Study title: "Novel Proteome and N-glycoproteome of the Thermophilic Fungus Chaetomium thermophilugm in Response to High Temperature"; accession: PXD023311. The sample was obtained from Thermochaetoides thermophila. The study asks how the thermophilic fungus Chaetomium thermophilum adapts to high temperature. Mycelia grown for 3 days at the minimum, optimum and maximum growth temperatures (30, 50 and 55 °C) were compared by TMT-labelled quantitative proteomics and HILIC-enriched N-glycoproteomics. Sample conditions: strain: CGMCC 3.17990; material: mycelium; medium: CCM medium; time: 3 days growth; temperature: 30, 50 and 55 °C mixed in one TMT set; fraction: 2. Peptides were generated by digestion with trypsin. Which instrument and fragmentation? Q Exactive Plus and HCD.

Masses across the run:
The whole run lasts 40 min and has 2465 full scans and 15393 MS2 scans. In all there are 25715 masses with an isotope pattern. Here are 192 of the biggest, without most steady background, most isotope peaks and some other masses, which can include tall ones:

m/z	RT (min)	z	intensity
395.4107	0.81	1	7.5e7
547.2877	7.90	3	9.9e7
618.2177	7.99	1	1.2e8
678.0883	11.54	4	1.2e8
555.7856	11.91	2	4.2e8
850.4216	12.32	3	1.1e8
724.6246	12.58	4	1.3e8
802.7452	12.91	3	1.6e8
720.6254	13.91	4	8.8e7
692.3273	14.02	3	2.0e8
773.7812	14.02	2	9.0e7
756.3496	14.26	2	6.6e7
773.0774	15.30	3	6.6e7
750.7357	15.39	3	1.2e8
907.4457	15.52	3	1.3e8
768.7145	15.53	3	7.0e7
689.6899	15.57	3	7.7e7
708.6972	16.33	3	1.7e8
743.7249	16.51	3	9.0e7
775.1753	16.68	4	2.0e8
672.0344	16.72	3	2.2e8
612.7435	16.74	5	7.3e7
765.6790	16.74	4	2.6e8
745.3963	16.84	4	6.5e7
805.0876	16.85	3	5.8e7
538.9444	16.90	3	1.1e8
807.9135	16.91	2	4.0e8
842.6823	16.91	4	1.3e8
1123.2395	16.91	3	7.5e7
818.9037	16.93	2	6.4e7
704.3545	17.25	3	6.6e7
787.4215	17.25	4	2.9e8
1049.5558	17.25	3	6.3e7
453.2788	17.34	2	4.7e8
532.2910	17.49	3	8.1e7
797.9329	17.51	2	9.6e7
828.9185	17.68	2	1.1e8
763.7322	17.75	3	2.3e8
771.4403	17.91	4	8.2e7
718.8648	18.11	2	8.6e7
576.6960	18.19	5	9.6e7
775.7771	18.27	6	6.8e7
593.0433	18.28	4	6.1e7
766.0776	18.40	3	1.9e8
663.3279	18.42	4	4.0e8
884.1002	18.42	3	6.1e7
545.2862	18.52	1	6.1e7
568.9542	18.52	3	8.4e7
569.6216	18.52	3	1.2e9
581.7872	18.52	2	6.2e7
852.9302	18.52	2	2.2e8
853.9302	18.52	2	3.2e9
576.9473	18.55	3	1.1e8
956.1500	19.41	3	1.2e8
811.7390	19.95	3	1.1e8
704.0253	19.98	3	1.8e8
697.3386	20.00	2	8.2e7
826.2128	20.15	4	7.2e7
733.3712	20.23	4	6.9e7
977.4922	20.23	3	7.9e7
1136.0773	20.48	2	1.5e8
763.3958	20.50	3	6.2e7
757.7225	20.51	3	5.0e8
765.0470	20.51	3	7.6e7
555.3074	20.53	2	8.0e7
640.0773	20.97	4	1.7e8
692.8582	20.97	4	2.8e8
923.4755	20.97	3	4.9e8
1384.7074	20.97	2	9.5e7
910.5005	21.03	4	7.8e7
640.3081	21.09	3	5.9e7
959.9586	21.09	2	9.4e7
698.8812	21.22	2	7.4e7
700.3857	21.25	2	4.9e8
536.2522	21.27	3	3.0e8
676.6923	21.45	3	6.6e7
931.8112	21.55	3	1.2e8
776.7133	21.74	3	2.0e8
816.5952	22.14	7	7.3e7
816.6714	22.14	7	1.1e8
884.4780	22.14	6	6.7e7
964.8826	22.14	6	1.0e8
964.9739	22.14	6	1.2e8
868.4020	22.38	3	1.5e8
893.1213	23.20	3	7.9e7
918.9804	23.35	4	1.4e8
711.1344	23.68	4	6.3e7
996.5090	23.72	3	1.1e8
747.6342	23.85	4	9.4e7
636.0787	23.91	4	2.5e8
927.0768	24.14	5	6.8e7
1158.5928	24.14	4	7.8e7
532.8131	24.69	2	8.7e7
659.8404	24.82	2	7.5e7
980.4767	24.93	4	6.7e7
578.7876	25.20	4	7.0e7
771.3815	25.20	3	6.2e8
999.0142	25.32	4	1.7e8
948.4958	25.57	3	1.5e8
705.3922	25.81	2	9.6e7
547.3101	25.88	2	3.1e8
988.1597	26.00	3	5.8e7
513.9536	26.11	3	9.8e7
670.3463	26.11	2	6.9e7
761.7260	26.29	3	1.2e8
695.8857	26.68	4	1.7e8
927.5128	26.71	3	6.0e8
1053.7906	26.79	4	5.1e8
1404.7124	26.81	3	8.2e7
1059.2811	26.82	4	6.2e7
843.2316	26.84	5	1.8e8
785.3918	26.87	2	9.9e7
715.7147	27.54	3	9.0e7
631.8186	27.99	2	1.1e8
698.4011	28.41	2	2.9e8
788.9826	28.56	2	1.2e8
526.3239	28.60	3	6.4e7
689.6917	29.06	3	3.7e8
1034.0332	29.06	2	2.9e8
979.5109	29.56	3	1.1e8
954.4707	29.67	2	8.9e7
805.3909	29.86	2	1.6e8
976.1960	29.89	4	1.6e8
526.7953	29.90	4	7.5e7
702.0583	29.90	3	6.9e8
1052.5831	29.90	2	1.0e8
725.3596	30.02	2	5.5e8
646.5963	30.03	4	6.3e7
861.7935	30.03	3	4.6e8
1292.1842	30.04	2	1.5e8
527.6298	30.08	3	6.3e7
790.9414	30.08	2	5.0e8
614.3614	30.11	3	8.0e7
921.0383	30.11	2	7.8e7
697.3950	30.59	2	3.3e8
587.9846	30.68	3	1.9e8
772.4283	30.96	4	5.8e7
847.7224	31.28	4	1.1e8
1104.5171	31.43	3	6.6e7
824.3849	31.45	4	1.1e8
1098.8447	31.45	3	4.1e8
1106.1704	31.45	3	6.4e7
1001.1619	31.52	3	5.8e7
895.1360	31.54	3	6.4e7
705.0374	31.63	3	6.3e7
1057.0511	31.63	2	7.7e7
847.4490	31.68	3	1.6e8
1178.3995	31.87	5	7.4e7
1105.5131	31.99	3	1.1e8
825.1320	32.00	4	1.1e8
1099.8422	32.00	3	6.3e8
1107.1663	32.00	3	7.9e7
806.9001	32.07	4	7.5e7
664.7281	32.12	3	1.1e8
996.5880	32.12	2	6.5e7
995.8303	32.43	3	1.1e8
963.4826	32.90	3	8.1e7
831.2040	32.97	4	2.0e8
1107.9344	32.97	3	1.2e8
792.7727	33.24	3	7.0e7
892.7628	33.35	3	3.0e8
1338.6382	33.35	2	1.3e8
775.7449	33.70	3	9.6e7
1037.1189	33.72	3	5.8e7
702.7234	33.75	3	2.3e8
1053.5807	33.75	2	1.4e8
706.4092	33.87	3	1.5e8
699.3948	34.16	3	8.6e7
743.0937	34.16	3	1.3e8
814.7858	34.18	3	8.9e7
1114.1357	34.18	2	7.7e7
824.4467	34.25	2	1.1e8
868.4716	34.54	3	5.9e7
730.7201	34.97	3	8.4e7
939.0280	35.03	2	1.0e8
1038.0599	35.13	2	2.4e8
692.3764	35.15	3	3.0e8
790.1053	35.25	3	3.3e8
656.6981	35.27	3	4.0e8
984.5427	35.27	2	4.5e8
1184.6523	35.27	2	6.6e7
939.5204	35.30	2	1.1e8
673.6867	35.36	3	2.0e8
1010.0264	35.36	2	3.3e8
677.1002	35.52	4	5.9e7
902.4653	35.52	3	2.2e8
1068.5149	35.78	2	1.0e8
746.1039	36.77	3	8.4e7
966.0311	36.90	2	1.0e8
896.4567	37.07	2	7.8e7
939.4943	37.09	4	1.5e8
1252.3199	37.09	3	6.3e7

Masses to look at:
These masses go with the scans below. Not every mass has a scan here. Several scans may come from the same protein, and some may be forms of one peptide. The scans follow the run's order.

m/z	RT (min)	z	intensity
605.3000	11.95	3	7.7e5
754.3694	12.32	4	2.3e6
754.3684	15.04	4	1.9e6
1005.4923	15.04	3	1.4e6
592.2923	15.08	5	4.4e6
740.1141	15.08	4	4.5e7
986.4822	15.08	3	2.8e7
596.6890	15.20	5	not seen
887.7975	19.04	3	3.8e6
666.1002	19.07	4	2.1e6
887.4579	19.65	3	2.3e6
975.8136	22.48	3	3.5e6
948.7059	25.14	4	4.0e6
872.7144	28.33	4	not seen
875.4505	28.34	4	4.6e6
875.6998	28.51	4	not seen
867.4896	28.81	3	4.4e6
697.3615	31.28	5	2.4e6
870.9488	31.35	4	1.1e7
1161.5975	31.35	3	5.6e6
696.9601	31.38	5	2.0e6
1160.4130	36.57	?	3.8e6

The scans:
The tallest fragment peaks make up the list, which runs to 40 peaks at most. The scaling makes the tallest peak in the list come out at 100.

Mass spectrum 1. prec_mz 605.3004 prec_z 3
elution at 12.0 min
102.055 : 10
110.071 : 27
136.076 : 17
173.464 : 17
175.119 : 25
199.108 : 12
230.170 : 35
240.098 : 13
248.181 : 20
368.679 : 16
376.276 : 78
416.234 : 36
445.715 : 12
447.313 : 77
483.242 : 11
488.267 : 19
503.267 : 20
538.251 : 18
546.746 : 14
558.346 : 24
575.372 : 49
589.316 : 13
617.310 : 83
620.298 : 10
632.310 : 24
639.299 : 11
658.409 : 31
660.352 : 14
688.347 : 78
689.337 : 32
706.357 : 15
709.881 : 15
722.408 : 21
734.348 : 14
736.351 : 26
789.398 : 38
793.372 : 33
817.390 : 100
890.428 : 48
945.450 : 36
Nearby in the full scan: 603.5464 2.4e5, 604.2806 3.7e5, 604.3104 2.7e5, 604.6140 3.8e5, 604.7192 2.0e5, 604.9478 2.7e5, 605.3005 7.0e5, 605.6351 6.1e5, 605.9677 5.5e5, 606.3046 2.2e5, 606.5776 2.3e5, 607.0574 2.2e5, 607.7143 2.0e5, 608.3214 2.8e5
Matched peaks:
- y1, 376.276
- y2, 447.313
- y3, 575.372
- y4, 722.408
- b3, 488.267
- b4, 617.310
- b5, 688.347
- b6, 817.390
- b7, 945.450
- y3-NH3, 558.346
- y4-CH4SO, 658.409
- a4, 589.316
- a5, 660.352
- a6, 789.398
- imm. E, 102.055
- intact tag, 230.170
Matches: {"(tmt)-GSNEAEQM(ox)M(ox)QAK(tmt)": "99%"}

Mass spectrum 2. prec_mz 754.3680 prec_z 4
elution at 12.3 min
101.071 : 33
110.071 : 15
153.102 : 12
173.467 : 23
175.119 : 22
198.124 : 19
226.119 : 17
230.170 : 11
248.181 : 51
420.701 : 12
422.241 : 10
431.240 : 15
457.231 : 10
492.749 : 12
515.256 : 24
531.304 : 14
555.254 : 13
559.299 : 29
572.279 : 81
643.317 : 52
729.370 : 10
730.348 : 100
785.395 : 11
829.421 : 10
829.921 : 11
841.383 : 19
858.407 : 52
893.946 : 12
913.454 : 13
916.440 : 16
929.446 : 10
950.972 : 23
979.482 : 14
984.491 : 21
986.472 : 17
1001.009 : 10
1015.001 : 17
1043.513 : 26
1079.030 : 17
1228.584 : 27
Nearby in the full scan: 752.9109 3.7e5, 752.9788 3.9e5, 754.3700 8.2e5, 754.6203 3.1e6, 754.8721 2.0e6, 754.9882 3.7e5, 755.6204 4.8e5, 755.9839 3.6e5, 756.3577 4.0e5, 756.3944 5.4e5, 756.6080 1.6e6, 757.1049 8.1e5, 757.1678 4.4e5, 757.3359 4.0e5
Matched peaks:
- y1, 175.119
- y4, 515.256
- y5, 572.279
- y6, 643.317
- y7, 730.348
- y8, 858.407
- y9, 929.446
- y10, 986.472
- b15++, 829.421
- b16++, 893.946
- b18++, 950.972
- b19++, 1015.001
- b20++, 1043.513
- b21++, 1079.030
- y5-NH3, 555.254
- y8-NH3, 841.383
- y8-H2O++, 420.701
- b14-NH3++, 785.395
- b17-H2O++, 913.454
- internal AGP, 226.119
- imm. Q, 101.071
- imm. H, 110.071
- intact tag, 230.170
- b15++ M+1, 829.921
Matches: {"(tmt)-APPVH(cam)PDAAAQASSAEGGQGAQSAGPNER": "25%", "another sequence or form": "75%"}

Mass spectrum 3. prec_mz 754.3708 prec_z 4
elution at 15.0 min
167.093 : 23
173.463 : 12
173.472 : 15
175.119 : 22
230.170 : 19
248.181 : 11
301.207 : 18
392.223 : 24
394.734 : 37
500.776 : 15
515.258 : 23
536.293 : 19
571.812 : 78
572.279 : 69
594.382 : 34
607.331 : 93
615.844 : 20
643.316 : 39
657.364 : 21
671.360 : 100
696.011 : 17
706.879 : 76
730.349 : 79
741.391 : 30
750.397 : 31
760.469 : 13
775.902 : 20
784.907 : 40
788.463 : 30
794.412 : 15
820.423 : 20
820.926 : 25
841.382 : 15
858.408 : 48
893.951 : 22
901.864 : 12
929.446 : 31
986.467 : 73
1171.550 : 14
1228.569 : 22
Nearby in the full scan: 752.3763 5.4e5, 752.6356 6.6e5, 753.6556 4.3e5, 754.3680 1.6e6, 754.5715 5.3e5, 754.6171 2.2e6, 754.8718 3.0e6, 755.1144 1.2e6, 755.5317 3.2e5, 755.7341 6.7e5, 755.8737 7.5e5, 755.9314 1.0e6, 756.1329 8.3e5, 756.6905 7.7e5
Matched peaks:
- y1, 175.119
- y4, 515.258
- y5, 572.279
- y6, 643.316
- y7, 730.349
- y8, 858.408
- y9, 929.446
- y10, 986.467
- y12, 1171.550
- y13, 1228.569
- b1, 301.207
- b4, 594.382
- b5, 788.463
- b5++, 394.734
- b7++, 500.776
- b8++, 536.293
- b9++, 571.812
- b10++, 607.331
- b11++, 671.360
- b12++, 706.879
- b13++, 750.397
- b16++, 893.951
- y8-NH3, 841.382
- b13-H2O++, 741.391
- b14-H2O++, 784.907
- b15-H2O++, 820.423
- a5, 760.469
- intact tag, 230.170
- b15-H2O++ M+1, 820.926
Matches: {"(tmt)-APPVH(cam)PDAAAQASSAEGGQGAQSAGPNER": "90%"}

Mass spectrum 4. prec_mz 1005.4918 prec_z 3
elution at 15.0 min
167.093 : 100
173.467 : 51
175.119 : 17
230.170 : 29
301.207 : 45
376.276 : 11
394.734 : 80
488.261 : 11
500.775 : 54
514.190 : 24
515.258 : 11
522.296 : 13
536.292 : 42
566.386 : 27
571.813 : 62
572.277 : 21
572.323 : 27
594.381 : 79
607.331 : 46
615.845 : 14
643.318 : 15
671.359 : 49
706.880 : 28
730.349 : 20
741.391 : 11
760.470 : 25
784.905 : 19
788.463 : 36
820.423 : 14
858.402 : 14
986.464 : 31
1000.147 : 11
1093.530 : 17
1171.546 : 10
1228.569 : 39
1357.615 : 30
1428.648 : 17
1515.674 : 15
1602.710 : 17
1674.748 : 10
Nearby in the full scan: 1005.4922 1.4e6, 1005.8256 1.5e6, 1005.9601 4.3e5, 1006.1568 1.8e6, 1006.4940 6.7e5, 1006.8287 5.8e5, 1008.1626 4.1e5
Same neutral mass as scan 3, at another charge and at about the same time. Recurring here: scan 3's y4, y5, y6, y7, y8, y10, y12 and y13.
Matched peaks:
- y1, 175.119
- y4, 515.258
- y5, 572.277
- y6, 643.318
- y7, 730.349
- y8, 858.402
- y10, 986.464
- y12, 1171.546
- y13, 1228.569
- y14, 1357.615
- y15, 1428.648
- y16, 1515.674
- y17, 1602.710
- b1, 301.207
- b4, 594.381
- b5, 788.463
- b5++, 394.734
- b7++, 500.775
- b8++, 536.292
- b9++, 571.813
- b10++, 607.331
- b11++, 671.359
- b12++, 706.880
- b13-H2O++, 741.391
- b14-H2O++, 784.905
- b15-H2O++, 820.423
- a4, 566.386
- a5, 760.470
- internal PPVH(cam), 488.261
- intact tag, 230.170
Matches: {"(tmt)-APPVH(cam)PDAAAQASSAEGGQGAQSAGPNER": "90%"}

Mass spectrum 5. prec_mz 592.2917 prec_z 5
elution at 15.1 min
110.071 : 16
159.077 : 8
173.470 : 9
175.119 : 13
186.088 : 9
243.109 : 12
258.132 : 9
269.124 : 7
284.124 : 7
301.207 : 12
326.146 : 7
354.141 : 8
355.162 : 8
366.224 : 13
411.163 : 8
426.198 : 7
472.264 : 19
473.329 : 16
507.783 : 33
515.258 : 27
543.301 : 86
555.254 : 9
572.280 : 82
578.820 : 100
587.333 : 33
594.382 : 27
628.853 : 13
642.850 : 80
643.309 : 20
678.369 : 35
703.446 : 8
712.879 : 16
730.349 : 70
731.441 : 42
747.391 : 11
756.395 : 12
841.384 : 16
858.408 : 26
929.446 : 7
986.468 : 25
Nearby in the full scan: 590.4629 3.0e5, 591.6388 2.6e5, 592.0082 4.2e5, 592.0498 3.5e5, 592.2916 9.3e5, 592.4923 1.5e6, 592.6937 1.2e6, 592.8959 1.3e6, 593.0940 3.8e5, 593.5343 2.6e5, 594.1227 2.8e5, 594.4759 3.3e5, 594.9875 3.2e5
Against scan 4, this peptide measures about 57.03 Da lighter. Shared peaks include that scan's b1, b4, y1, y4, y5, y7, y8 and y10. Moved by the same mass, divided by the ion's charge: scan 4's b5 to 731.441, b5++ to 366.224, b7++ to 472.264, b8++ to 507.783, b9++ to 543.301.
Matched peaks:
- y1, 175.119
- y4, 515.258
- y4++, 258.132
- y5, 572.280
- y7, 730.349
- y8, 858.408
- y9, 929.446
- y10, 986.468
- b1, 301.207
- b4, 594.382
- b5, 731.441
- b5++, 366.224
- b7++, 472.264
- b8++, 507.783
- b9++, 543.301
- b10++, 578.820
- b11++, 642.850
- b12++, 678.369
- y5-NH3, 555.254
- y8-NH3, 841.384
- b13-H2O++, 712.879
- b14-H2O++, 756.395
- a5, 703.446
- internal AS, 159.077
- internal GQ, 186.088
- internal GGQ, 243.109
- internal GPN, 269.124
- internal PDA, 284.124
- internal PDAA, 355.162
- internal PDAAA, 426.198
- imm. H, 110.071
Matches: {"(tmt)-APPVHPDAAAQASSAEGGQGAQSAGPNER": "99%"}

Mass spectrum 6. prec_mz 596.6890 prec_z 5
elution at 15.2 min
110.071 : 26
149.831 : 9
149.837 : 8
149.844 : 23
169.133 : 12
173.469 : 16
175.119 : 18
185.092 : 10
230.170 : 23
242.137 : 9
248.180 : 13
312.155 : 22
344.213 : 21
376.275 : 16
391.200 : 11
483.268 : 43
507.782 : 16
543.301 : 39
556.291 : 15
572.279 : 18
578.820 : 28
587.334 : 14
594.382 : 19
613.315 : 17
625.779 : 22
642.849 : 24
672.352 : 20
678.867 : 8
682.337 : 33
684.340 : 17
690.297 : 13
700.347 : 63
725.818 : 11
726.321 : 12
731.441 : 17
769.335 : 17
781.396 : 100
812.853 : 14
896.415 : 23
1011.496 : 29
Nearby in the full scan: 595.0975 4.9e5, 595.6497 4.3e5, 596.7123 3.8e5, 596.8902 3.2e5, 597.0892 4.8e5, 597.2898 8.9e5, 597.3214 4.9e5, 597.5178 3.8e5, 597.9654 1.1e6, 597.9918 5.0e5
Matched peaks:
- y1, 175.119
- y5, 572.279
- y14++, 690.297
- y15++, 725.818
- y16++, 769.335
- y17++, 812.853
- b4, 594.382
- b5, 731.441
- b8++, 507.782
- b9++, 543.301
- b10++, 578.820
- b11++, 642.849
- imm. H, 110.071
- intact tag, 230.170
- y15++ M+1, 726.321
Matches: {"(tmt)-APPVHPDAAAQASSAEGGQGAQSAGPNER and a sodium ion in place of a proton (+21.982 Da), position not fixed by the fragments": "40%", "another sequence or form": "60%"}

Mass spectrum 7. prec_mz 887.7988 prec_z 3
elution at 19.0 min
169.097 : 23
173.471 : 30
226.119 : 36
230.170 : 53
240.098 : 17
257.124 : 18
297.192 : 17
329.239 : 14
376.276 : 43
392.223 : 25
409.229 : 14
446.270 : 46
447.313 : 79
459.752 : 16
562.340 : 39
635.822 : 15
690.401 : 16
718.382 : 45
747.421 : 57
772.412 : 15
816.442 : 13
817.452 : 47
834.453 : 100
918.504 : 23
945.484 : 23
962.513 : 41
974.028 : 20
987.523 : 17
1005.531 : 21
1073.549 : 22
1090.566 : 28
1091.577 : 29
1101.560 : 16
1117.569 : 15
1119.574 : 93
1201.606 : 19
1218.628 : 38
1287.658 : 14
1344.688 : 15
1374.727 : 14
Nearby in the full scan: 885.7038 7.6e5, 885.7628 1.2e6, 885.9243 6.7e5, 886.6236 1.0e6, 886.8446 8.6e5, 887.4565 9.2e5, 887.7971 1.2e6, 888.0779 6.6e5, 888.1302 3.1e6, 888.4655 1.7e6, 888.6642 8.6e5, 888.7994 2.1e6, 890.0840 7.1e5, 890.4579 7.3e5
Matched peaks:
- y1, 376.276
- y2, 447.313
- y3, 562.340
- y4, 690.401
- y5, 747.421
- y6, 834.453
- y7, 962.513
- y8, 1090.566
- y9, 1218.628
- y11, 1374.727
- b1, 329.239
- b9, 1117.569
- y6-H2O, 816.442
- y7-NH3, 945.484
- y8-NH3, 1073.549
- y9-NH3, 1201.606
- internal PA, 169.097
- internal PAG, 226.119
- internal QQ, 257.124
- intact tag, 230.170
- y6-H2O M+1, 817.452
- y8 M+1, 1091.577
Matches: {"(tmt)-VN(deam)GTNVTSNPAGVQQQSGQDAK(tmt) via the M+2 peak": "50%", "(tmt)-VNGTNVTSN(deam)PAGVQQQSGQDAK(tmt) via the M+2 peak": "25%", "(tmt)-VNGTN(deam)VTSNPAGVQQQSGQDAK(tmt) via the M+2 peak": "15%"}

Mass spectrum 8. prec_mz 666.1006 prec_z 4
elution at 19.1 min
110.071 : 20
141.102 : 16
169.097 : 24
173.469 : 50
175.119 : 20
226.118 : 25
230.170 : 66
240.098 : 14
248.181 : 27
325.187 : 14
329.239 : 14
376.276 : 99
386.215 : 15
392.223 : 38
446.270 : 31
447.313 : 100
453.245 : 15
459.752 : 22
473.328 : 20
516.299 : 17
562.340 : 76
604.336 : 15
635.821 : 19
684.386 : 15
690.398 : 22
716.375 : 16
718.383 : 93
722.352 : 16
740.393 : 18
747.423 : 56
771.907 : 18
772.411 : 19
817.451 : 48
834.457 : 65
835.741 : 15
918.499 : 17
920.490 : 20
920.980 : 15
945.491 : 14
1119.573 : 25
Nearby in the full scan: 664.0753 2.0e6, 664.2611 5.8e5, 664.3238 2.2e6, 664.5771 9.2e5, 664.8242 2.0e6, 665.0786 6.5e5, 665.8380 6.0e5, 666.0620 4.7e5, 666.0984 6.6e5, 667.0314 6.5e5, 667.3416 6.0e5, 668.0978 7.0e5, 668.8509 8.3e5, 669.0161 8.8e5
Matched peaks:
- y1, 376.276
- y2, 447.313
- y3, 562.340
- y4, 690.398
- y5, 747.423
- y6, 834.457
- y13++, 771.907
- b1, 329.239
- b5, 716.375
- y7-NH3, 945.491
- internal PAG, 226.118
- internal PAGV, 325.187
- internal PAGVQ, 453.245
- intact tag, 230.170
- y13++ M+1, 772.411
Matches: {"(tmt)-VN(deam)GTNVTSNPAGVQQQSGQDAK(tmt) via the M+2 peak": "65%", "(tmt)-VNGTN(deam)VTSNPAGVQQQSGQDAK(tmt) via the M+2 peak": "20%"}

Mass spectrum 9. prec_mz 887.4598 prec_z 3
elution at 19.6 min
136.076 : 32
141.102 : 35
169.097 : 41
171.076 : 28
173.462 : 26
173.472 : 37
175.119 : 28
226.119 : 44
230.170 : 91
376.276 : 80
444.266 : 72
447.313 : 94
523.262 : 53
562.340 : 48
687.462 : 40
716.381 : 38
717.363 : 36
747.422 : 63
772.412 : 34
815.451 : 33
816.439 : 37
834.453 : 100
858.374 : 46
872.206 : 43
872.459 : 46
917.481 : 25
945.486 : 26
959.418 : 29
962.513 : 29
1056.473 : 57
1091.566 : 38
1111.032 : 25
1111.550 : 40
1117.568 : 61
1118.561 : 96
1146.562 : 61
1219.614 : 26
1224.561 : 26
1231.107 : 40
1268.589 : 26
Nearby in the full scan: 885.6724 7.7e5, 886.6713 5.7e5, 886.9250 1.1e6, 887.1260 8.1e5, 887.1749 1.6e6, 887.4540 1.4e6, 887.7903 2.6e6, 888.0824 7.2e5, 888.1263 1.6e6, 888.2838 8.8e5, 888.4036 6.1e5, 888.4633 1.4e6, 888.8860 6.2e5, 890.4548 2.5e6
Matched peaks:
- y1, 376.276
- y2, 447.313
- y3, 562.340
- y5, 747.422
- y6, 834.453
- y7, 962.513
- y9, 1219.614
- b2, 444.266
- b5, 716.381
- b6, 815.451
- b9, 1117.568
- y6-H2O, 816.439
- y7-NH3, 945.486
- internal PA-CO, 141.102
- internal PA, 169.097
- internal PAG, 226.119
- intact tag, 230.170
Matches: {"(tmt)-VN(deam)GTNVTSNPAGVQQ(deam)QSGQDAK(tmt)": "45%", "(tmt)-VN(deam)GTN(deam)VTSNPAGVQQQSGQDAK(tmt)": "30%", "(tmt)-VN(deam)GTNVTSNPAGVQ(deam)QQSGQDAK(tmt)": "15%"}
The doubt is over which residue is modified.

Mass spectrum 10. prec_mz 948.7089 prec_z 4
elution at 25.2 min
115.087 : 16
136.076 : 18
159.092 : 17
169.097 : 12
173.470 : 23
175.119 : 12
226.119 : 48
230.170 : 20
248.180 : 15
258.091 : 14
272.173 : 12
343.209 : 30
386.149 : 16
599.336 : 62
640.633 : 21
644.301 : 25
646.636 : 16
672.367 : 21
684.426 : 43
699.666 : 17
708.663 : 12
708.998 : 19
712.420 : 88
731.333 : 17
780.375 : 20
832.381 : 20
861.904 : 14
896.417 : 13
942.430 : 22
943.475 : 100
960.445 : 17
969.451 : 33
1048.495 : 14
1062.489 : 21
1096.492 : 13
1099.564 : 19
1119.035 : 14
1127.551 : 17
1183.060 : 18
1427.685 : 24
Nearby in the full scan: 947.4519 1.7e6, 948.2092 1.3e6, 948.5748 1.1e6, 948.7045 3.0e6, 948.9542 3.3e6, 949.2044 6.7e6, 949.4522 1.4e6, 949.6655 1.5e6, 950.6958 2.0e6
Matched peaks:
- y1, 175.119
- y2, 272.173
- y3, 343.209
- y6, 672.367
- b9, 1127.551
- b13++, 780.375
- b14++, 861.904
- b16++, 969.451
- b16+++, 646.636
- b17++, 1062.489
- b17+++, 708.663
- b18++, 1119.035
- b19++, 1183.060
- b15-H2O++, 896.417
- b16-H2O++, 960.445
- a9, 1099.564
- internal QPC(cam), 386.149
- imm. Y, 136.076
- imm. W, 159.092
- intact tag, 230.170
- b17+++ M+1, 708.998
Matches: {"(tmt)-ADTLSASHDHGTHYSQWIQPC(cam)AGVPGNLTDAPR via the M+3 peak": "90%"}

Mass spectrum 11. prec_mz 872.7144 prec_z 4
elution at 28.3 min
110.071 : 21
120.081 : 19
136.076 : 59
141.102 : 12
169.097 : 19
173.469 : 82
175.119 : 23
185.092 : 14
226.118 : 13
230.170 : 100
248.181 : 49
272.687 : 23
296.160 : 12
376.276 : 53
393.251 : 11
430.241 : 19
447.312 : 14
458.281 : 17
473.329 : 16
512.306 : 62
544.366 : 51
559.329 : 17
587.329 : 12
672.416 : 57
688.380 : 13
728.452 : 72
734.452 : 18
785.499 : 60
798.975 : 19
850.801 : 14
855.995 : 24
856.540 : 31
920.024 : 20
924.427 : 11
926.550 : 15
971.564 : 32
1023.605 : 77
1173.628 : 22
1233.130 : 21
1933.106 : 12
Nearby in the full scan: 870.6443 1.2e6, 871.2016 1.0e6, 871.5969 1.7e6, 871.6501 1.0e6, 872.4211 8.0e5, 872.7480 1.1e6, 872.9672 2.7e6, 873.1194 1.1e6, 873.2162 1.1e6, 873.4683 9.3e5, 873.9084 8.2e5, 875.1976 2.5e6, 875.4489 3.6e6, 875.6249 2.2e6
Matched peaks:
- y1, 376.276
- y2, 447.312
- y3, 544.366
- y3++, 272.687
- y5, 728.452
- y7, 926.550
- y8, 1023.605
- y8++, 512.306
- y10++, 734.452
- y11++, 798.975
- y12++, 855.995
- y13++, 920.024
- b2, 458.281
- b3, 559.329
- b4, 672.416
- b5, 785.499
- b6, 856.540
- b7, 971.564
- b9, 1173.628
- b19++, 1233.130
- internal PA-CO, 141.102
- internal PA, 169.097
- internal PS, 185.092
- internal PPT, 296.160
- internal NESK(tmt), 688.380
- intact tag, 230.170
Matches: {"(tmt)-LDTLLADSDSSSSQQNESK(tmt)PPTPSPAK(tmt)": "99%"}

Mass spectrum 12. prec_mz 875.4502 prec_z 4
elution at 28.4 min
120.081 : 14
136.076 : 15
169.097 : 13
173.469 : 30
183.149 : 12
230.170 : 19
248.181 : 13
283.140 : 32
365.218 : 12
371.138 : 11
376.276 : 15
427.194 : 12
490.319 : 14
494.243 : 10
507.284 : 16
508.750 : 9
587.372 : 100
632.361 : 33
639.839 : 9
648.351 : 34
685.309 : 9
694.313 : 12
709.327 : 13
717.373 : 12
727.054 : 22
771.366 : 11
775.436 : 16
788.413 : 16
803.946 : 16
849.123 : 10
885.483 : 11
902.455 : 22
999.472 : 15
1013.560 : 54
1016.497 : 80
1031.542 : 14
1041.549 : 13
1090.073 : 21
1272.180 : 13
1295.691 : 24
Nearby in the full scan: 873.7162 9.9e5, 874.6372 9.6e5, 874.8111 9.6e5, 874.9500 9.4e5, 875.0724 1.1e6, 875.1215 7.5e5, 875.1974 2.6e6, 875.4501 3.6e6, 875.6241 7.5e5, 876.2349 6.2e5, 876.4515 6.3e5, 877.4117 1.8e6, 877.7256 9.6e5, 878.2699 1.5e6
Matched peaks:
- y1, 376.276
- y3, 490.319
- y4, 587.372
- y8, 1013.560
- y8++, 507.284
- y11, 1295.691
- y11++, 648.351
- b5, 717.373
- b6, 788.413
- b7, 902.455
- b8, 1016.497
- y11-NH3++, 639.839
- b8-NH3, 999.472
- internal PGQ, 283.140
- internal PIPG, 365.218
- internal QPSN, 427.194
- imm. F, 120.081
- intact tag, 230.170
Matches: {"(tmt)-ASNTNANNPM(ox)GSLGAAAGFPIPGQPSNQPGGK(tmt) via the M+2 peak": "90%"}

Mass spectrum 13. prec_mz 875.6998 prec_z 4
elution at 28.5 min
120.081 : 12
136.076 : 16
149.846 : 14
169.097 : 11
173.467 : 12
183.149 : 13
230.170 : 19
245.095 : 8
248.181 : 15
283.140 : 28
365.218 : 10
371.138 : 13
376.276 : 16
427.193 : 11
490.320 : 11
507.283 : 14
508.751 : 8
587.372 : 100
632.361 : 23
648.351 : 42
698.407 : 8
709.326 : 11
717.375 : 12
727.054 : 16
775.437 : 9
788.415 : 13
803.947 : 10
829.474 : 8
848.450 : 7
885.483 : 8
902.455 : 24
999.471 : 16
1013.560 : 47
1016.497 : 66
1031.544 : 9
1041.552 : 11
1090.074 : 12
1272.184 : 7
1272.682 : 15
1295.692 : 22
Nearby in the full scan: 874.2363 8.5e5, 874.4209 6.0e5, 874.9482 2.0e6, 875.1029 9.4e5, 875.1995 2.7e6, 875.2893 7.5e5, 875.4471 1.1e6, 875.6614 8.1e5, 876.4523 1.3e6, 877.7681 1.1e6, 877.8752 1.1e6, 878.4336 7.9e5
Matched peaks:
- y1, 376.276
- y3, 490.320
- y4, 587.372
- y6, 829.474
- y8, 1013.560
- y8++, 507.283
- y11, 1295.692
- y11++, 648.351
- b5, 717.375
- b6, 788.415
- b7, 902.455
- b8, 1016.497
- y5-NH3, 698.407
- b8-NH3, 999.471
- internal PM(ox), 245.095
- internal PGQ, 283.140
- internal PIPG, 365.218
- internal QPSN, 427.193
- imm. F, 120.081
- intact tag, 230.170
Matches: {"(tmt)-ASNTNANNPM(ox)GSLGAAAGFPIPGQPSNQPGGK(tmt) via the M+3 peak": "90%"}

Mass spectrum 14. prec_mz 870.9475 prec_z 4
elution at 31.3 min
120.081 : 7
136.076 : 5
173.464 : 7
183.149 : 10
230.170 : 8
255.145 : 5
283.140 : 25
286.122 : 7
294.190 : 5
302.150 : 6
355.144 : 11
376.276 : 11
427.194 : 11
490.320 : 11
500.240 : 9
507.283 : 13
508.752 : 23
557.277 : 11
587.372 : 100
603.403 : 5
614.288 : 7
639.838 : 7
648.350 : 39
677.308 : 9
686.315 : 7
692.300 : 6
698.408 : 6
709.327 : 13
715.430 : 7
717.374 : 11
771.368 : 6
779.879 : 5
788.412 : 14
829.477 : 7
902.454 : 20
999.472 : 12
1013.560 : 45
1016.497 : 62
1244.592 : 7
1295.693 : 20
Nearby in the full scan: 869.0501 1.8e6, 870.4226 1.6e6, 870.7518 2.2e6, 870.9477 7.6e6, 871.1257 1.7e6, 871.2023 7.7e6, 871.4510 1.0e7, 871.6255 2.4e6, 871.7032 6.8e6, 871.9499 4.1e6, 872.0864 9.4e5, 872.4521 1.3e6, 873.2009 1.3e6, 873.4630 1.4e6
Matched peaks:
- y1, 376.276
- y3, 490.320
- y4, 587.372
- y4++, 294.190
- y5, 715.430
- y6, 829.477
- y8, 1013.560
- y8++, 507.283
- y11, 1295.693
- y11++, 648.350
- b5, 717.374
- b6, 788.412
- b7, 902.454
- b8, 1016.497
- b10, 1244.592
- y5-NH3, 698.408
- y11-NH3++, 639.838
- b8-NH3, 999.472
- internal PGQ, 283.140
- internal PMG, 286.122
- internal GFP, 302.150
- internal QPSN, 427.194
- imm. F, 120.081
- intact tag, 230.170
Matches: {"(tmt)-ASNTNANNPMGSLGAAAGFPIPGQPSNQPGGK(tmt)": "90%"}

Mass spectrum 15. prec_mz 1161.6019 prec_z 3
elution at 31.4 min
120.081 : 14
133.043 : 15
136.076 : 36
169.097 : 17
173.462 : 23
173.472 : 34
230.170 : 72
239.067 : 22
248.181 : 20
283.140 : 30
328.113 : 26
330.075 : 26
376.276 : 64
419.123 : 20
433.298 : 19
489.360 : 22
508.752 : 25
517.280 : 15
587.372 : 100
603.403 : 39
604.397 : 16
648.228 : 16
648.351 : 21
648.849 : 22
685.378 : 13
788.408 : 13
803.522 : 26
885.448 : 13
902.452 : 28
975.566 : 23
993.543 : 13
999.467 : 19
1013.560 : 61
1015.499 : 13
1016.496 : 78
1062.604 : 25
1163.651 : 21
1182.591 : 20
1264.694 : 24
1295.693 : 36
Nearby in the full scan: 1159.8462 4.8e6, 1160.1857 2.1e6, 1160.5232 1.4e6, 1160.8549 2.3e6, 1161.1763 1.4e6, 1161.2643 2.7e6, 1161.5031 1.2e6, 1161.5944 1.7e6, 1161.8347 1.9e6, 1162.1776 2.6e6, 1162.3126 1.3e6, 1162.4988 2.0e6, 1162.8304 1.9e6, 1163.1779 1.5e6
Matched peaks:
- y1, 376.276
- y2, 433.298
- y4, 587.372
- y8, 1013.560
- y11, 1295.693
- y11++, 648.351
- b6, 788.408
- b7, 902.452
- b8, 1016.496
- b8-NH3, 999.467
- internal PGQ, 283.140
- imm. F, 120.081
- intact tag, 230.170
- y11++ M+1, 648.849
Matches: {"(tmt)-ASNTNANNPMGSLGAAAGFPIPGQPSNQPGGK(tmt) via the M+2 peak": "90%"}

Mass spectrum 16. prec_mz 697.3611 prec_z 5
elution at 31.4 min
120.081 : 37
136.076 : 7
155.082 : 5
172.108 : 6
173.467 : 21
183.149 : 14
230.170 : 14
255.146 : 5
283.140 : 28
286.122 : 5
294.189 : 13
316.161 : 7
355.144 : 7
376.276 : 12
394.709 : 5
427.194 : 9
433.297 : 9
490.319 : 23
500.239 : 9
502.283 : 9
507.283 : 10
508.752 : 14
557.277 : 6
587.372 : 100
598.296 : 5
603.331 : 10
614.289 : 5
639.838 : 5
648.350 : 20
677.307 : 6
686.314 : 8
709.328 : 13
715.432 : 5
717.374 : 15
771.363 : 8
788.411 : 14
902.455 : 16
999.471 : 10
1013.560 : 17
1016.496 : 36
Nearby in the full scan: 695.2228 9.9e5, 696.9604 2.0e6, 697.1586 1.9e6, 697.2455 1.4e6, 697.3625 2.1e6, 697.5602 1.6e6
Matched peaks:
- y1, 376.276
- y2, 433.297
- y3, 490.319
- y4, 587.372
- y4++, 294.189
- y5, 715.432
- y8, 1013.560
- y8++, 507.283
- y11++, 648.350
- b3, 502.283
- b4, 603.331
- b5, 717.374
- b6, 788.411
- b7, 902.455
- b8, 1016.496
- y11-NH3++, 639.838
- b8-NH3, 999.471
- internal PG, 155.082
- internal PGQ, 283.140
- internal PMG, 286.122
- internal QPSN, 427.194
- imm. F, 120.081
- intact tag, 230.170
Matches: {"(tmt)-ASNTNANNPMGSLGAAAGFPIPGQPSNQPGGK(tmt) via the M+2 peak": "90%"}

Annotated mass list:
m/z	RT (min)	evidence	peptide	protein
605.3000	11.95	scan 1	(tmt)-GSNEAEQM(ox)M(ox)QAK(tmt)	Uncharacterized protein (G0RYE4)
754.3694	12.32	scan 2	(tmt)-APPVH(cam)PDAAAQASSAEGGQGAQSAGPNER (only a guess)	Uncharacterized protein (G0RYE4), if the peptide is right
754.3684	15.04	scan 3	(tmt)-APPVH(cam)PDAAAQASSAEGGQGAQSAGPNER	Uncharacterized protein (G0RYE4)
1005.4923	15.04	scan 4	(tmt)-APPVH(cam)PDAAAQASSAEGGQGAQSAGPNER	Uncharacterized protein (G0RYE4)
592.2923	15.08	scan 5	(tmt)-APPVHPDAAAQASSAEGGQGAQSAGPNER	Uncharacterized protein (G0RYE4)
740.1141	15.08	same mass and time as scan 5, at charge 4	(tmt)-APPVHPDAAAQASSAEGGQGAQSAGPNER	Uncharacterized protein (G0RYE4)
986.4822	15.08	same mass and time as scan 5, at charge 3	(tmt)-APPVHPDAAAQASSAEGGQGAQSAGPNER	Uncharacterized protein (G0RYE4)
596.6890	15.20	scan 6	(tmt)-APPVHPDAAAQASSAEGGQGAQSAGPNER and a sodium ion in place of a proton (+21.982 Da), position not fixed by the fragments (only a guess)	Uncharacterized protein (G0RYE4), if the peptide is right
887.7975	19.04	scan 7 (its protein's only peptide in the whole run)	(tmt)-VN(deam)GTNVTSNPAGVQQQSGQDAK(tmt) via the M+2 peak (uncertain)	Cation-transporting ATPase-like protein (G0S4Z4) (rests on one peptide)
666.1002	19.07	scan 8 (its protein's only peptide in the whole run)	(tmt)-VN(deam)GTNVTSNPAGVQQQSGQDAK(tmt) via the M+2 peak (uncertain)	Cation-transporting ATPase-like protein (G0S4Z4) (rests on one peptide)
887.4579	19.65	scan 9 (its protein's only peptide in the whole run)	(tmt)-VN(deam)GTNVTSNPAGVQQ(deam)QSGQDAK(tmt) (site uncertain)	Cation-transporting ATPase-like protein (G0S4Z4) (rests on one peptide)
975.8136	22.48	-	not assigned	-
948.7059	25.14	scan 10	(tmt)-ADTLSASHDHGTHYSQWIQPC(cam)AGVPGNLTDAPR via the M+3 peak	-
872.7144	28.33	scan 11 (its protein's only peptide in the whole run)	(tmt)-LDTLLADSDSSSSQQNESK(tmt)PPTPSPAK(tmt)	TATA element modulatory factor 1 TATA binding domain-containing protein (G0S064) (rests on one peptide)
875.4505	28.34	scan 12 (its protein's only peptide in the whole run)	(tmt)-ASNTNANNPM(ox)GSLGAAAGFPIPGQPSNQPGGK(tmt) via the M+2 peak	Transcription initiation factor TFIID subunit 10 (G0RYR4) (rests on one peptide)
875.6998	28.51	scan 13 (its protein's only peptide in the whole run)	(tmt)-ASNTNANNPM(ox)GSLGAAAGFPIPGQPSNQPGGK(tmt) via the M+3 peak	Transcription initiation factor TFIID subunit 10 (G0RYR4) (rests on one peptide)
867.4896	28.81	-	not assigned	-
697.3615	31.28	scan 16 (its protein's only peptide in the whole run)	(tmt)-ASNTNANNPMGSLGAAAGFPIPGQPSNQPGGK(tmt) via the M+2 peak	Transcription initiation factor TFIID subunit 10 (G0RYR4) (rests on one peptide)
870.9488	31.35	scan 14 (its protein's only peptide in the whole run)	(tmt)-ASNTNANNPMGSLGAAAGFPIPGQPSNQPGGK(tmt)	Transcription initiation factor TFIID subunit 10 (G0RYR4) (rests on one peptide)
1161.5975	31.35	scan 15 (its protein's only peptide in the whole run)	(tmt)-ASNTNANNPMGSLGAAAGFPIPGQPSNQPGGK(tmt) via the M+2 peak	Transcription initiation factor TFIID subunit 10 (G0RYR4) (rests on one peptide)
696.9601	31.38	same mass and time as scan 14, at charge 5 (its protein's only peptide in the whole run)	(tmt)-ASNTNANNPMGSLGAAAGFPIPGQPSNQPGGK(tmt)	Transcription initiation factor TFIID subunit 10 (G0RYR4) (rests on one peptide)
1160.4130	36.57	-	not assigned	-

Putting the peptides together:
- Scans 1, 3, 4 and 5: 2 peptides of Uncharacterized protein (CTHT_0006400, G0RYE4, Chaetomium thermophilum). These scans cover residues 129-140 and 246-274 of its 424 residues. Scans 2 and 6 may belong here too.